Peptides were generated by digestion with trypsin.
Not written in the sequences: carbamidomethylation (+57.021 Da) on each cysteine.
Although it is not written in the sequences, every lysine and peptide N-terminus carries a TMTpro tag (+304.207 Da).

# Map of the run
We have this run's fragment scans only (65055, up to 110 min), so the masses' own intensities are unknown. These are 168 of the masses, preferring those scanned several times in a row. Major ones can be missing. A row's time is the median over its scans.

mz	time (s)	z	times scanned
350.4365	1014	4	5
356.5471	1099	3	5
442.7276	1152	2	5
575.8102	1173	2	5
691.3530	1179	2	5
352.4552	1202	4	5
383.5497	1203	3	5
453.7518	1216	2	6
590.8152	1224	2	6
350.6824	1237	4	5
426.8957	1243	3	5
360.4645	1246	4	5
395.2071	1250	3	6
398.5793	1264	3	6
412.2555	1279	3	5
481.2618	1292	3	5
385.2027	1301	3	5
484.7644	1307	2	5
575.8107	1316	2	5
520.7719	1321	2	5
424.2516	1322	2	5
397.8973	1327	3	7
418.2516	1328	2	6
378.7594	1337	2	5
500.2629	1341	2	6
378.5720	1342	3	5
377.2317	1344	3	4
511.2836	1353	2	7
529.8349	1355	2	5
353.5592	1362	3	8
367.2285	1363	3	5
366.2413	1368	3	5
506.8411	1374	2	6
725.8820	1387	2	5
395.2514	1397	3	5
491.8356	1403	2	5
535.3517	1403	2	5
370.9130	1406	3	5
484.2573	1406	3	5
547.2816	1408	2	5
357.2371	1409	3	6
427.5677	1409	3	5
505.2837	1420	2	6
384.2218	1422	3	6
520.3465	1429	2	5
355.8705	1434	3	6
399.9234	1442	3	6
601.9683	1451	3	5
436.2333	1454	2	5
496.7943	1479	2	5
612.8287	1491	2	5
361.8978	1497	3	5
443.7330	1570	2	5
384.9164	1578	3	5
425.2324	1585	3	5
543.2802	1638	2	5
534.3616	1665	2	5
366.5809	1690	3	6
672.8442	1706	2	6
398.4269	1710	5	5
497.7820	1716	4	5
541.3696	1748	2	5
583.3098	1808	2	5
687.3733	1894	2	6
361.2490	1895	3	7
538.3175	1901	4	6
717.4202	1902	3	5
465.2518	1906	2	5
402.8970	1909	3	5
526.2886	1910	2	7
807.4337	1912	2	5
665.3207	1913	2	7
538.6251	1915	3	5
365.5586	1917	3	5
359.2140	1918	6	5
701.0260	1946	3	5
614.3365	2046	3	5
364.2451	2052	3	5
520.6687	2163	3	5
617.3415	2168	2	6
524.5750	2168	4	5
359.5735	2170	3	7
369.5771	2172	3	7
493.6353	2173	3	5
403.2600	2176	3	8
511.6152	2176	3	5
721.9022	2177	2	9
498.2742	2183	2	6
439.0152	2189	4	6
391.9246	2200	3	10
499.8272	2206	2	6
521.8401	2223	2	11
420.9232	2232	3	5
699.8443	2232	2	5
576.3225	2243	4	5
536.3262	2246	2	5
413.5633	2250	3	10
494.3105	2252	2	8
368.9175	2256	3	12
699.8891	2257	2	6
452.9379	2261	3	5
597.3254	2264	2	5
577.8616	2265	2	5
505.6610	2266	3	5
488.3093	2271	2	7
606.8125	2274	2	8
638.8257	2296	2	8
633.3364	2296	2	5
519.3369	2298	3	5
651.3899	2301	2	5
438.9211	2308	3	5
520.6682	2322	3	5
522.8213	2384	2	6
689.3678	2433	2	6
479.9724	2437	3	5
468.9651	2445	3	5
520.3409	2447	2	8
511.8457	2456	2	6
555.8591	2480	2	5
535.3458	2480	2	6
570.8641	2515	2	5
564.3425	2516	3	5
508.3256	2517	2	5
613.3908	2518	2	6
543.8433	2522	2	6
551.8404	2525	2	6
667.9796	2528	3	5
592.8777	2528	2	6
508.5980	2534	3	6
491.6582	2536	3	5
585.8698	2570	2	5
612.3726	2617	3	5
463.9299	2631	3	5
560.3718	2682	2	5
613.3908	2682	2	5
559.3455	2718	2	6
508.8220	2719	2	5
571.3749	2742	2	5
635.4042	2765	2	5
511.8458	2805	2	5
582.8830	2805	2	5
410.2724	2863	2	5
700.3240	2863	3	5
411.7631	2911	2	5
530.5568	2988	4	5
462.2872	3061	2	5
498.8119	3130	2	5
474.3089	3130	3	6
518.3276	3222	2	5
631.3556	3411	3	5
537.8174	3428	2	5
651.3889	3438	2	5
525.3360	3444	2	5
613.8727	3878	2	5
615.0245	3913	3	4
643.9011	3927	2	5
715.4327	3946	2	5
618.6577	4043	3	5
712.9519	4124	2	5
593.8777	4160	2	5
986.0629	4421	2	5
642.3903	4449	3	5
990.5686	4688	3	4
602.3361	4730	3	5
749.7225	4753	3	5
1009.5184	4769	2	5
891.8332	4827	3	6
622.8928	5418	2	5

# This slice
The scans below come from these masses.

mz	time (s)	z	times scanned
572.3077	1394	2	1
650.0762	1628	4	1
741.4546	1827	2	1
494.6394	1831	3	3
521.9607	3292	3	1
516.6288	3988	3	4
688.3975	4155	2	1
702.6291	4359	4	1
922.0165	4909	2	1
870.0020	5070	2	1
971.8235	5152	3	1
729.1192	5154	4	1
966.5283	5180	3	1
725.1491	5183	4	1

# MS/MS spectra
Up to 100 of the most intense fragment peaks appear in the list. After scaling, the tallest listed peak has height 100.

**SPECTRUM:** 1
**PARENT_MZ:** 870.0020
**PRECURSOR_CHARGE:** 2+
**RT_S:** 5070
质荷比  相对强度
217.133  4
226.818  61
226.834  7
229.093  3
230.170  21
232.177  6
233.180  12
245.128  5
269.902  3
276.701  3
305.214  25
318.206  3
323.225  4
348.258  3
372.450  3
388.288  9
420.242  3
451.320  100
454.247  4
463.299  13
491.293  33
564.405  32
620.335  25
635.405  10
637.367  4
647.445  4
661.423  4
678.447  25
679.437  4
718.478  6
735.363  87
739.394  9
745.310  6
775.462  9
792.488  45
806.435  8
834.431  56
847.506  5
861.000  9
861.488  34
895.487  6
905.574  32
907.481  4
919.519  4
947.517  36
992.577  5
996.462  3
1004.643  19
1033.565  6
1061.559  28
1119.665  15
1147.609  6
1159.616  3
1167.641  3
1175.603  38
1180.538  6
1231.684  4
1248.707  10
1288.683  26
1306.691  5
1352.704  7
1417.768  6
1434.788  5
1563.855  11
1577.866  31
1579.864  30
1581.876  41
Candidate: WEDVLNNIK [moderate, 80%] / WEDVINNIK [very low, 15%]
Leucine and isoleucine cannot be told apart here.
What each peak is (top candidate):
451.320: y(1)
564.405: y(2)
678.447: y(3)
792.488: y(4)
905.574: y(5)
1004.643: y(6)
1119.665: y(7)
1248.707: y(8)
491.293: b(1)
620.335: b(2)
735.363: b(3)
834.431: b(4)
947.517: b(5)
1061.559: b(6)
1175.603: b(7)
1288.683: b(8)
661.423: y(3)-17
775.462: y(4)-17
1231.684: y(8)-17
463.299: a(1)
806.435: a(4)
919.519: a(5)
1033.565: a(6)
1147.609: a(7)
861.000: precursor-18^2+
861.488: precursor-17^2+
229.093: int NN
305.214: whole tag

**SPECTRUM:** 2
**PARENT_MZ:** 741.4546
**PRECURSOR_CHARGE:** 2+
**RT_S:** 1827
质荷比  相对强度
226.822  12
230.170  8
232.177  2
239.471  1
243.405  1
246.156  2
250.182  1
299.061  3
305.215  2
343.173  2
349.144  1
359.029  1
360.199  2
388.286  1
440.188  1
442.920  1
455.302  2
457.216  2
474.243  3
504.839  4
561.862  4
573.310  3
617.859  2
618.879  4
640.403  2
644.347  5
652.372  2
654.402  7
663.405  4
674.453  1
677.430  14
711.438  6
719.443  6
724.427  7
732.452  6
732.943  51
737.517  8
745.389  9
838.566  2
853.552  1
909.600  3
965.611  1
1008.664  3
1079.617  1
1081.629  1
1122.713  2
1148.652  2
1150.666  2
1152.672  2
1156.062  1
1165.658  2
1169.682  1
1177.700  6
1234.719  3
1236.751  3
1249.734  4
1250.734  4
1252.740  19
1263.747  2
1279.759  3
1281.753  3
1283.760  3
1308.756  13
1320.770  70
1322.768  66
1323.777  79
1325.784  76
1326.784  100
Candidate: KTAVNNAR [very high, 99%]
What each peak is:
246.156: y(2)
360.199: y(3)
474.243: y(4)
573.310: y(5)
644.347: y(6)
745.389: y(7)
737.517: b(1)
838.566: b(2)
909.600: b(3)
1008.664: b(4)
504.839: b(4)^2+
1122.713: b(5)
561.862: b(5)^2+
1236.751: b(6)
618.879: b(6)^2+
654.402: b(7)^2+
343.173: y(3)-17
457.216: y(4)-17
732.452: precursor-18^2+
732.943: precursor-17^2+
305.215: whole tag

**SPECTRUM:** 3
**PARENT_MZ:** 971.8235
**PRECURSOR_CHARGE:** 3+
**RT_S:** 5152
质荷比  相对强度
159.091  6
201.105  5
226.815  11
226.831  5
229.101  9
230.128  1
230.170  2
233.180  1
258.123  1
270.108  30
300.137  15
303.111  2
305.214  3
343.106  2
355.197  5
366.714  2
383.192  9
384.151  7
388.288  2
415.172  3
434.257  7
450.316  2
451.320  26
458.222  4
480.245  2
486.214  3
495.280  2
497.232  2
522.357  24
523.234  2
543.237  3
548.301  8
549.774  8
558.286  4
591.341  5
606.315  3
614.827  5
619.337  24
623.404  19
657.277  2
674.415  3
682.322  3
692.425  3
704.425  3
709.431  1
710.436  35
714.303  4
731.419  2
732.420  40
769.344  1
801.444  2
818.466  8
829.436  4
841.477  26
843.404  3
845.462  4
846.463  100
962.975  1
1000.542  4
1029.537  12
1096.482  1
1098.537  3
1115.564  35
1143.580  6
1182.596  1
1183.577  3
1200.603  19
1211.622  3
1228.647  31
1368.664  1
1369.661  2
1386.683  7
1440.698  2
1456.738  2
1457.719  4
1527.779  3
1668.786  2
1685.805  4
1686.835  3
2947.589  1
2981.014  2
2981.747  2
Candidate: ENALNPGDLPMAWGNGMMSTAK [very high, 99%]
What each peak is:
451.320: y(1)
522.357: y(2)
623.404: y(3)
710.436: y(4)
841.477: y(5)
1029.537: y(7)
1143.580: y(8)
1200.603: y(9)
1386.683: y(10)
1457.719: y(11)
1685.805: y(13)
843.404: y(13)^2+
1183.577: y(20)^2+
434.257: b(1)
548.301: b(2)
619.337: b(3)
732.420: b(4)
846.463: b(5)
1000.542: b(7)
1115.564: b(8)
1228.647: b(9)
1456.738: b(11)
1527.779: b(12)
692.425: y(4)-18
1182.596: y(9)-18
1368.664: y(10)-18
1369.661: y(10)-17
1440.698: y(11)-17
1668.786: y(13)-17
829.436: b(5)-17
1098.537: b(8)-17
1211.622: b(9)-17
591.341: a(3)
704.425: a(4)
818.466: a(5)
201.105: int PM-28
229.101: int PM
230.128: int AW-28
258.123: int AW
270.108: int PGD
300.137: int PMA
303.111: int NGM
383.192: int PGDL
384.151: int NPGD
415.172: int WGNG
480.245: int PGDLP
486.214: int PMAW
543.237: int PMAWG
657.277: int PMAWGN
159.091: imm. W
305.214: whole tag

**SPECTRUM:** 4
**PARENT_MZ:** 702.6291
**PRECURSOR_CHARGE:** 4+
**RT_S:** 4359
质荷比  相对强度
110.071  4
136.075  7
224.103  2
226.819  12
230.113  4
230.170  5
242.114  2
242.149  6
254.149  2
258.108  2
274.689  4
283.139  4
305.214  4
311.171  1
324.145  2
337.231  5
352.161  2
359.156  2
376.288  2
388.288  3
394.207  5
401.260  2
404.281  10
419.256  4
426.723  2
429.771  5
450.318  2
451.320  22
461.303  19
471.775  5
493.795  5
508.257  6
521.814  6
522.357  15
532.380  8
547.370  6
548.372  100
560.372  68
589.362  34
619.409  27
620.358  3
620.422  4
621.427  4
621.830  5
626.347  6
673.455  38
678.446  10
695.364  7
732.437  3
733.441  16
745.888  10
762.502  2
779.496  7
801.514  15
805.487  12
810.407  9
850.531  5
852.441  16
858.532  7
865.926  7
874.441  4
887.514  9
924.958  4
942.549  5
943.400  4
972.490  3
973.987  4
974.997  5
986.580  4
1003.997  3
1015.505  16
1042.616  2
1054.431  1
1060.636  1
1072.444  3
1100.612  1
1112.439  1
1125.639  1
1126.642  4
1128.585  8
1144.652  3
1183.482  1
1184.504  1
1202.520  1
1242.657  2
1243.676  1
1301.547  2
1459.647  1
Candidate: VGVLQGTTQETFGNEHWAPK [very high, 99%]
What each peak is:
451.320: y(1)
548.372: y(2)
274.689: y(2)^2+
619.409: y(3)
805.487: y(4)
942.549: y(5)
471.775: y(5)^2+
1242.657: y(8)
621.830: y(8)^2+
695.364: y(9)^2+
745.888: y(10)^2+
810.407: y(11)^2+
874.441: y(12)^2+
924.958: y(13)^2+
1003.997: y(15)^2+
404.281: b(1)
461.303: b(2)
560.372: b(3)
673.455: b(4)
801.514: b(5)
858.532: b(6)
1060.636: b(8)
865.926: y(12)-17^2+
1042.616: b(8)-18
376.288: a(1)
532.380: a(3)
230.113: int TQ
242.149: int LQ
258.108: int QE
324.145: int HW
359.156: int TQE
110.071: imm. H
305.214: whole tag
Likely co-fragmented peptide: LVSEPGVGTIATGVAK/3 at m/z 703.09, with y(2) 522.357, y(3) 621.427, y(4) 678.446, b(4) 733.441, y(5) 779.496, y(6) 850.531, b(6) 887.514, b(7) 986.580, b(9) 1144.652

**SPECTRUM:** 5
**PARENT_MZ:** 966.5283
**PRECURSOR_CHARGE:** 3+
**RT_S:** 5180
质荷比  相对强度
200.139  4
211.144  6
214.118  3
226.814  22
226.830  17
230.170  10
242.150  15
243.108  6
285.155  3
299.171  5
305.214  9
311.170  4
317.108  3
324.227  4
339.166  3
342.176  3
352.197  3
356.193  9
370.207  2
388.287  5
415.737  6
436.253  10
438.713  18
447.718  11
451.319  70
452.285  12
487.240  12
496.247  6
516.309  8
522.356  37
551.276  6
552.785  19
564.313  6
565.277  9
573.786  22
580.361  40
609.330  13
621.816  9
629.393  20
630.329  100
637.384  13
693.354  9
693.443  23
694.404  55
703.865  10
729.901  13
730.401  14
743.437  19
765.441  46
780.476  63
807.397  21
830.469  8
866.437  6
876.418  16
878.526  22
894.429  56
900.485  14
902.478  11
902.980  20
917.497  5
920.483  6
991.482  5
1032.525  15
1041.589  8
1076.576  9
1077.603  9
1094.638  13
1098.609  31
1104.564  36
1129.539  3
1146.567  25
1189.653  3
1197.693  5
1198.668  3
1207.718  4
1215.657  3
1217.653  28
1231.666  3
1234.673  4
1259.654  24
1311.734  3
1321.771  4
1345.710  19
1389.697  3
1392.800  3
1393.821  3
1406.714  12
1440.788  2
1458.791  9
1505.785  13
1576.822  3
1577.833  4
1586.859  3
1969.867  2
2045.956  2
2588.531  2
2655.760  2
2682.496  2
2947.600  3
Candidate: MQENSPLLQLQNVGYLAGDAK [very high, 99%]
What each peak is:
451.319: y(1)
522.356: y(2)
637.384: y(3)
694.404: y(4)
765.441: y(5)
878.526: y(6)
1041.589: y(7)
1098.609: y(8)
1231.666: y(20)^2+
436.253: b(1)
564.313: b(2)
693.354: b(3)
807.397: b(4)
894.429: b(5)
991.482: b(6)
1104.564: b(7)
1217.653: b(8)
1345.710: b(9)
1458.791: b(10)
1586.859: b(11)
876.418: b(5)-18
1440.788: b(10)-18
866.437: a(5)
1076.576: a(7)
1189.653: a(8)
242.150: int LAG
324.227: int PLL
342.176: int QNV
356.193: int LQN
370.207: int QLQ
452.285: int PLLQ
305.214: whole tag

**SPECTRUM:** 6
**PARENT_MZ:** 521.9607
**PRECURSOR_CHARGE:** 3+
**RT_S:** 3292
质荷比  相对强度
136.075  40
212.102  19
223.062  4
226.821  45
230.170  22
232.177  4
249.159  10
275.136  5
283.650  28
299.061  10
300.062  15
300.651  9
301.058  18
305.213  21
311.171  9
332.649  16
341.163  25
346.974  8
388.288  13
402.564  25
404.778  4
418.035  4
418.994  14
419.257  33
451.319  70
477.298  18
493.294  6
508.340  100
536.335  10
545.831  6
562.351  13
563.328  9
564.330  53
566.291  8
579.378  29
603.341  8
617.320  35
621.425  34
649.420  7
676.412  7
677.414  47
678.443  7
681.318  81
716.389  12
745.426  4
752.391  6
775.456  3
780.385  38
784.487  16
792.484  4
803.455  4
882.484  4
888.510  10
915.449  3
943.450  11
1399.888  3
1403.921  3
Candidate: NM[+15.9949]DVYLGK [very high, 99%]
What each peak is:
451.319: y(1)
508.340: y(2)
621.425: y(3)
784.487: y(4)
419.257: b(1)
566.291: b(2)
681.318: b(3)
780.385: b(4)
943.450: b(5)
617.320: b(3)-64
716.389: b(4)-64
752.391: a(4)
915.449: a(5)
136.075: imm. Y
305.213: whole tag
Likely co-fragmented peptide: STALPNVQK/3 at m/z 522.65, with b(2) 493.294, b(3) 564.330, y(2) 579.378, b(4) 677.414, y(3) 678.443, y(4) 792.484, b(6) 888.510

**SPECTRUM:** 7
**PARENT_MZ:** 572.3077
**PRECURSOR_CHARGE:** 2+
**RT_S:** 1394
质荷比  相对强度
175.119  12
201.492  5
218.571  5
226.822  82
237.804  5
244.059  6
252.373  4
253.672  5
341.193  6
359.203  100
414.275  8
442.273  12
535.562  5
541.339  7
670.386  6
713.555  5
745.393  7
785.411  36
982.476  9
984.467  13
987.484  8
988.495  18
Candidate: HVEDPSR [high, 95%]
What each peak is:
175.119: y(1)
359.203: y(3)
442.273: b(1)
541.339: b(2)
670.386: b(3)
785.411: b(4)
341.193: y(3)-18
414.275: a(1)

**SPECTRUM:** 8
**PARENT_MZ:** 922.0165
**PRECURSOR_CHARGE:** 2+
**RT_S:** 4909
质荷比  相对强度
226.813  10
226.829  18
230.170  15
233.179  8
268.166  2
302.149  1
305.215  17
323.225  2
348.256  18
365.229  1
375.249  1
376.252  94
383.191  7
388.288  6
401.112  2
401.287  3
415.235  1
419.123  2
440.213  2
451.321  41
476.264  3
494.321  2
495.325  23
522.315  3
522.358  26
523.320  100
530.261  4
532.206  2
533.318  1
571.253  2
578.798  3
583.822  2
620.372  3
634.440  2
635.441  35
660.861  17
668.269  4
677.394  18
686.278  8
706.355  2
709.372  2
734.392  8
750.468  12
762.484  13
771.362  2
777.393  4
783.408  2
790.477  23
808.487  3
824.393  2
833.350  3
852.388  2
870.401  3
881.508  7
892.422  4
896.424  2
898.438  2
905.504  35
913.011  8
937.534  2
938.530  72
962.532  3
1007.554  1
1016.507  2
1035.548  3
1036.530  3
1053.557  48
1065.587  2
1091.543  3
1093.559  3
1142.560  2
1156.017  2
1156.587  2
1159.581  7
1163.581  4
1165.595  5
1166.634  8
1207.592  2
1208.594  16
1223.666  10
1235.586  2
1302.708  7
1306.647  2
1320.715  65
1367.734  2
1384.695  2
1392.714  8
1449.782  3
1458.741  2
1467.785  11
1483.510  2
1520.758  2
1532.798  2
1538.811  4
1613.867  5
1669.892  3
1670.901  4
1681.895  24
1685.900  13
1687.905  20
Candidate: AFPGLN[+0.9840]GMDLAK [very high, 99%]
What each peak is:
451.321: y(1)
522.358: y(2)
635.441: y(3)
750.468: y(4)
881.508: y(5)
938.530: y(6)
1053.557: y(7)
1166.634: y(8)
583.822: y(8)^2+
1223.666: y(9)
1320.715: y(10)
660.861: y(10)^2+
1467.785: y(11)
734.392: y(11)^2+
376.252: b(1)
523.320: b(2)
620.372: b(3)
677.394: b(4)
790.477: b(5)
905.504: b(6)
962.532: b(7)
1093.559: b(8)
1208.594: b(9)
1392.714: b(11)
1035.548: y(7)-18
1036.530: y(7)-17
1302.708: y(10)-18
1449.782: y(11)-18
348.256: a(1)
495.325: a(2)
762.484: a(5)
913.011: precursor-18^2+
268.166: int PGL
302.149: int FPG
383.191: int PGLN[+0.9840]
415.235: int FPGL
419.123: int N[+0.9840]GMD
440.213: int PGLN[+0.9840]G
571.253: int PGLN[+0.9840]GM
305.215: whole tag

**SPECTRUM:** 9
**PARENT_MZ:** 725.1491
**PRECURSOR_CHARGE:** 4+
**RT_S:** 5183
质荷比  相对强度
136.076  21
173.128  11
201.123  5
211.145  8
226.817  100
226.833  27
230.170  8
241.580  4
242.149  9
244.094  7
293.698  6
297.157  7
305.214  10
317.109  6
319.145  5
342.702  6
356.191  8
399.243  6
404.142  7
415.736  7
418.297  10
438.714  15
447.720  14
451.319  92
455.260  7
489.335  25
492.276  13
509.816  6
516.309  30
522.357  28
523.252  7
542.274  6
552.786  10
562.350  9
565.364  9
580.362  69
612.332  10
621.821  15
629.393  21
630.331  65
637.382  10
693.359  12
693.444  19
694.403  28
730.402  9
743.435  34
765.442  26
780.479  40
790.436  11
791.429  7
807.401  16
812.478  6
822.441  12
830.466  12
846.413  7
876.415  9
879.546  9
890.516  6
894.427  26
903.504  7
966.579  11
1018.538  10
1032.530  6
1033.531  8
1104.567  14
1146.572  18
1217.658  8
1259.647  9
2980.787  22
Same neutral mass as scan 5, at another charge and at about the same time. Shared peaks include scan 5's b(5), b(7), b(8), y(1), y(2), y(3), y(4) and y(5).
Candidate: MQENSPLLQLQNVGYLAGDAK [very high, 99%]
What each peak is:
451.319: y(1)
522.357: y(2)
637.382: y(3)
694.403: y(4)
765.442: y(5)
693.359: b(3)
807.401: b(4)
894.427: b(5)
1104.567: b(7)
1217.658: b(8)
876.415: b(5)-18
242.149: int LAG
244.094: int AGD
356.191: int LQN
455.260: int LQNV
136.076: imm. Y
305.214: whole tag

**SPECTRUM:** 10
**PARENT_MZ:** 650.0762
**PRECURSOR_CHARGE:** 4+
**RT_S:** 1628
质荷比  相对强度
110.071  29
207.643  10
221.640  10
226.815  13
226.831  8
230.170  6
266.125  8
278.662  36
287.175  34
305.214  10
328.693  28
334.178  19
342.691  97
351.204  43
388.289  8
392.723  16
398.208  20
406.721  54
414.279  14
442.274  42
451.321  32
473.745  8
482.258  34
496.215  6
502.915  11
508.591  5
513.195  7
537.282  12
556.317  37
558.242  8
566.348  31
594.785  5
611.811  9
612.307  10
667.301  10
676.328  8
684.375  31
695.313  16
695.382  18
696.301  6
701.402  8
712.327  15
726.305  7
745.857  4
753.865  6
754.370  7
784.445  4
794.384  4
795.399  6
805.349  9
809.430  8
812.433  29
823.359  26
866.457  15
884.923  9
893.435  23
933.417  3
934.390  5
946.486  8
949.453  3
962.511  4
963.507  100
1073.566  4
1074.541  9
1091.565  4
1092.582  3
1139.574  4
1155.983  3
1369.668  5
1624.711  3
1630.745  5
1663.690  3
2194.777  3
Candidate: HNQQPTETEHQPGNEDK [very high, 99%]
What each peak is:
451.321: y(1)
566.348: y(2)
809.430: y(4)
866.457: y(5)
963.507: y(6)
482.258: y(6)^2+
1091.565: y(7)
794.384: y(11)^2+
893.435: y(13)^2+
442.274: b(1)
221.640: b(1)^2+
556.317: b(2)
278.662: b(2)^2+
684.375: b(3)
342.691: b(3)^2+
812.433: b(4)
406.721: b(4)^2+
1139.574: b(7)
1369.668: b(9)
753.865: b(10)^2+
502.915: b(10)^3+
946.486: y(6)-17
473.745: y(6)-17^2+
1074.541: y(7)-17
537.282: y(7)-18^2+
884.923: y(13)-17^2+
334.178: b(3)-17^2+
398.208: b(4)-17^2+
611.811: b(8)-18^2+
612.307: b(8)-17^2+
676.328: b(9)-18^2+
414.279: a(1)
266.125: int HQ
496.215: int TEHQ
513.195: int PGNED
558.242: int PTETE
110.071: imm. H
305.214: whole tag
754.370: b(10)^2+ iso1

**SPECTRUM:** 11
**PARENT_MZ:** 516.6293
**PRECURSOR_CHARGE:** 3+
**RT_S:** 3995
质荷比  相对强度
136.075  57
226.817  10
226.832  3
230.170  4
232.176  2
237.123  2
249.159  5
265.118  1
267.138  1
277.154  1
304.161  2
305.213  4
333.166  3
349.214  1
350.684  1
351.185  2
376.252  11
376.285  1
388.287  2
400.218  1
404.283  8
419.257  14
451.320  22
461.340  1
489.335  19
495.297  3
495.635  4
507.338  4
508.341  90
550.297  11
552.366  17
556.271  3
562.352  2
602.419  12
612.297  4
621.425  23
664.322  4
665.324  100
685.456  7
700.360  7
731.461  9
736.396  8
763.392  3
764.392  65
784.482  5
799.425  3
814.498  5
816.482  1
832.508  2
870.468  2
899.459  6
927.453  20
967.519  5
Compared with scan 6, the neutral mass is about 15.99 Da lighter. The peaks in common include that scan's b(1), y(1), y(2), y(3) and y(4). Shifted by that mass: that scan's b(2) to 550.297, b(3) to 665.324, b(4) to 764.392, b(5) to 927.453.
Candidate: NMDVYLGK [very high, 99%]
What each peak is:
451.320: y(1)
508.341: y(2)
621.425: y(3)
784.482: y(4)
419.257: b(1)
550.297: b(2)
665.324: b(3)
764.392: b(4)
927.453: b(5)
736.396: a(4)
899.459: a(5)
249.159: int YL-28
277.154: int YL
136.075: imm. Y
305.213: whole tag
Likely co-fragmented peptide: AILETYTK/3 at m/z 516.32, with b(2) 489.335, y(2) 552.366, b(3) 602.419, b(4) 731.461, y(4) 816.482, b(5) 832.508

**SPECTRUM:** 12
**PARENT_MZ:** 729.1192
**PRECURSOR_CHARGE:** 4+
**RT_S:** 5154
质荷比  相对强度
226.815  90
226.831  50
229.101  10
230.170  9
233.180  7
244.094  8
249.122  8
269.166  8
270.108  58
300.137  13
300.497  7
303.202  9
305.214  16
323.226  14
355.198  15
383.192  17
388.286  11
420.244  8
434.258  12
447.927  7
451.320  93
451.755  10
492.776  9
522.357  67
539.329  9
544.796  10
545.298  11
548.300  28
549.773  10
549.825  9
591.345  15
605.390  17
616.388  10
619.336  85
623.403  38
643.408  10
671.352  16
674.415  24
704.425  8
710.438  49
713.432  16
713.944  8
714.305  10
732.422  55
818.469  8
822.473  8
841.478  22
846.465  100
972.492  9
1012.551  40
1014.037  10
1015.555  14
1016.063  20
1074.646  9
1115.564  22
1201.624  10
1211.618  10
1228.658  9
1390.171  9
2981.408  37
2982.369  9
The same neutral mass as scan 3, at another charge and at about the same time. Shared peaks include scan 3's b(5), b(8), b(9), y(1), y(2), y(3), y(4) and y(5).
Candidate: ENALNPGDLPMAWGNGMMSTAK [very high, 99%]
What each peak is:
451.320: y(1)
522.357: y(2)
623.403: y(3)
710.438: y(4)
841.478: y(5)
434.258: b(1)
548.300: b(2)
619.336: b(3)
732.422: b(4)
846.465: b(5)
1115.564: b(8)
1228.658: b(9)
605.390: y(3)-18
303.202: y(3)-18^2+
1211.618: b(9)-17
591.345: a(3)
704.425: a(4)
818.469: a(5)
229.101: int PM
270.108: int PGD
300.137: int PMA
383.192: int PGDL
305.214: whole tag

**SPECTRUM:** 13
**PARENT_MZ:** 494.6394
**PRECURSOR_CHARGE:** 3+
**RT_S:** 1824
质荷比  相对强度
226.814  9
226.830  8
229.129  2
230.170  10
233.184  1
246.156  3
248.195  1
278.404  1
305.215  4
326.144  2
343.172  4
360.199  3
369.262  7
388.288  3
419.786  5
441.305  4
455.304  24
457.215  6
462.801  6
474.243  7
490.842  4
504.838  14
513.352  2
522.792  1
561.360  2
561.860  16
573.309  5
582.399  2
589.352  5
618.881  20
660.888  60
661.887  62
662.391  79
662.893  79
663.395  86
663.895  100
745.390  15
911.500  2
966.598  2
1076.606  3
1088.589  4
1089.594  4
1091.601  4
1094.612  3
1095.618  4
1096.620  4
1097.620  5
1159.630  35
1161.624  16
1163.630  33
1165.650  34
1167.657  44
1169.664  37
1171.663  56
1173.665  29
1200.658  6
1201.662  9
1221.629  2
Same neutral mass as scan 2, in a different charge state and at about the same time. The peaks in common include that scan's b(4)^2+, b(5)^2+, b(6)^2+, y(2), y(3), y(4), y(5) and y(7).
Candidate: KTAVNNAR [high, 90%]
What each peak is:
246.156: y(2)
360.199: y(3)
474.243: y(4)
573.309: y(5)
745.390: y(7)
369.262: b(1)^2+
419.786: b(2)^2+
455.304: b(3)^2+
504.838: b(4)^2+
561.860: b(5)^2+
618.881: b(6)^2+
229.129: y(2)-17
343.172: y(3)-17
457.215: y(4)-17
305.215: whole tag

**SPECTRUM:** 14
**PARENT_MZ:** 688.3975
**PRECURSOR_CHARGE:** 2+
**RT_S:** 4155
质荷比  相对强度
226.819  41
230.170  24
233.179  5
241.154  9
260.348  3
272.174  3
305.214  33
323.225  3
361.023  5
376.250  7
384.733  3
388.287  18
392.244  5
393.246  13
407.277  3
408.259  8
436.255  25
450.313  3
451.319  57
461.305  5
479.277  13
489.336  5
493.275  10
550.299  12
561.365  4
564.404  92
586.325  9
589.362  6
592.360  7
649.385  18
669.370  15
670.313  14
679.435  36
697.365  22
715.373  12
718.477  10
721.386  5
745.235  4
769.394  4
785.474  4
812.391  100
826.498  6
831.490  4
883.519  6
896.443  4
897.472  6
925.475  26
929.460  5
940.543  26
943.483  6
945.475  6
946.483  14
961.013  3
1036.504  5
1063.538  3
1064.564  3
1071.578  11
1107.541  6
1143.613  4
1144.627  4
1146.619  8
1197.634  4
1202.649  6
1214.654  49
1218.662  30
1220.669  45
Candidate: MGGFN[+0.9840]LK [very high, 99%]
What each peak is:
451.319: y(1)
564.404: y(2)
679.435: y(3)
826.498: y(4)
883.519: y(5)
940.543: y(6)
436.255: b(1)
493.275: b(2)
550.299: b(3)
697.365: b(4)
812.391: b(5)
925.475: b(6)
408.259: a(1)
669.370: a(4)
305.214: whole tag

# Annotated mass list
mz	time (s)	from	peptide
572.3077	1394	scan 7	HVEDPSR
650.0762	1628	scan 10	HNQQPTETEHQPGNEDK
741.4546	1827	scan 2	KTAVNNAR
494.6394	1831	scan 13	KTAVNNAR
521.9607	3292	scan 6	NM[+15.9949]DVYLGK
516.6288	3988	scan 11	NMDVYLGK
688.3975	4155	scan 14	MGGFN[+0.9840]LK
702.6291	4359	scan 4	VGVLQGTTQETFGNEHWAPK
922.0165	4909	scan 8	AFPGLN[+0.9840]GMDLAK
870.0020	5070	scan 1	WEDVLNNIK (I or L uncertain)
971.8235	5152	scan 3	ENALNPGDLPMAWGNGMMSTAK
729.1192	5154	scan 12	ENALNPGDLPMAWGNGMMSTAK
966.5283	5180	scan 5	MQENSPLLQLQNVGYLAGDAK
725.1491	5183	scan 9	MQENSPLLQLQNVGYLAGDAK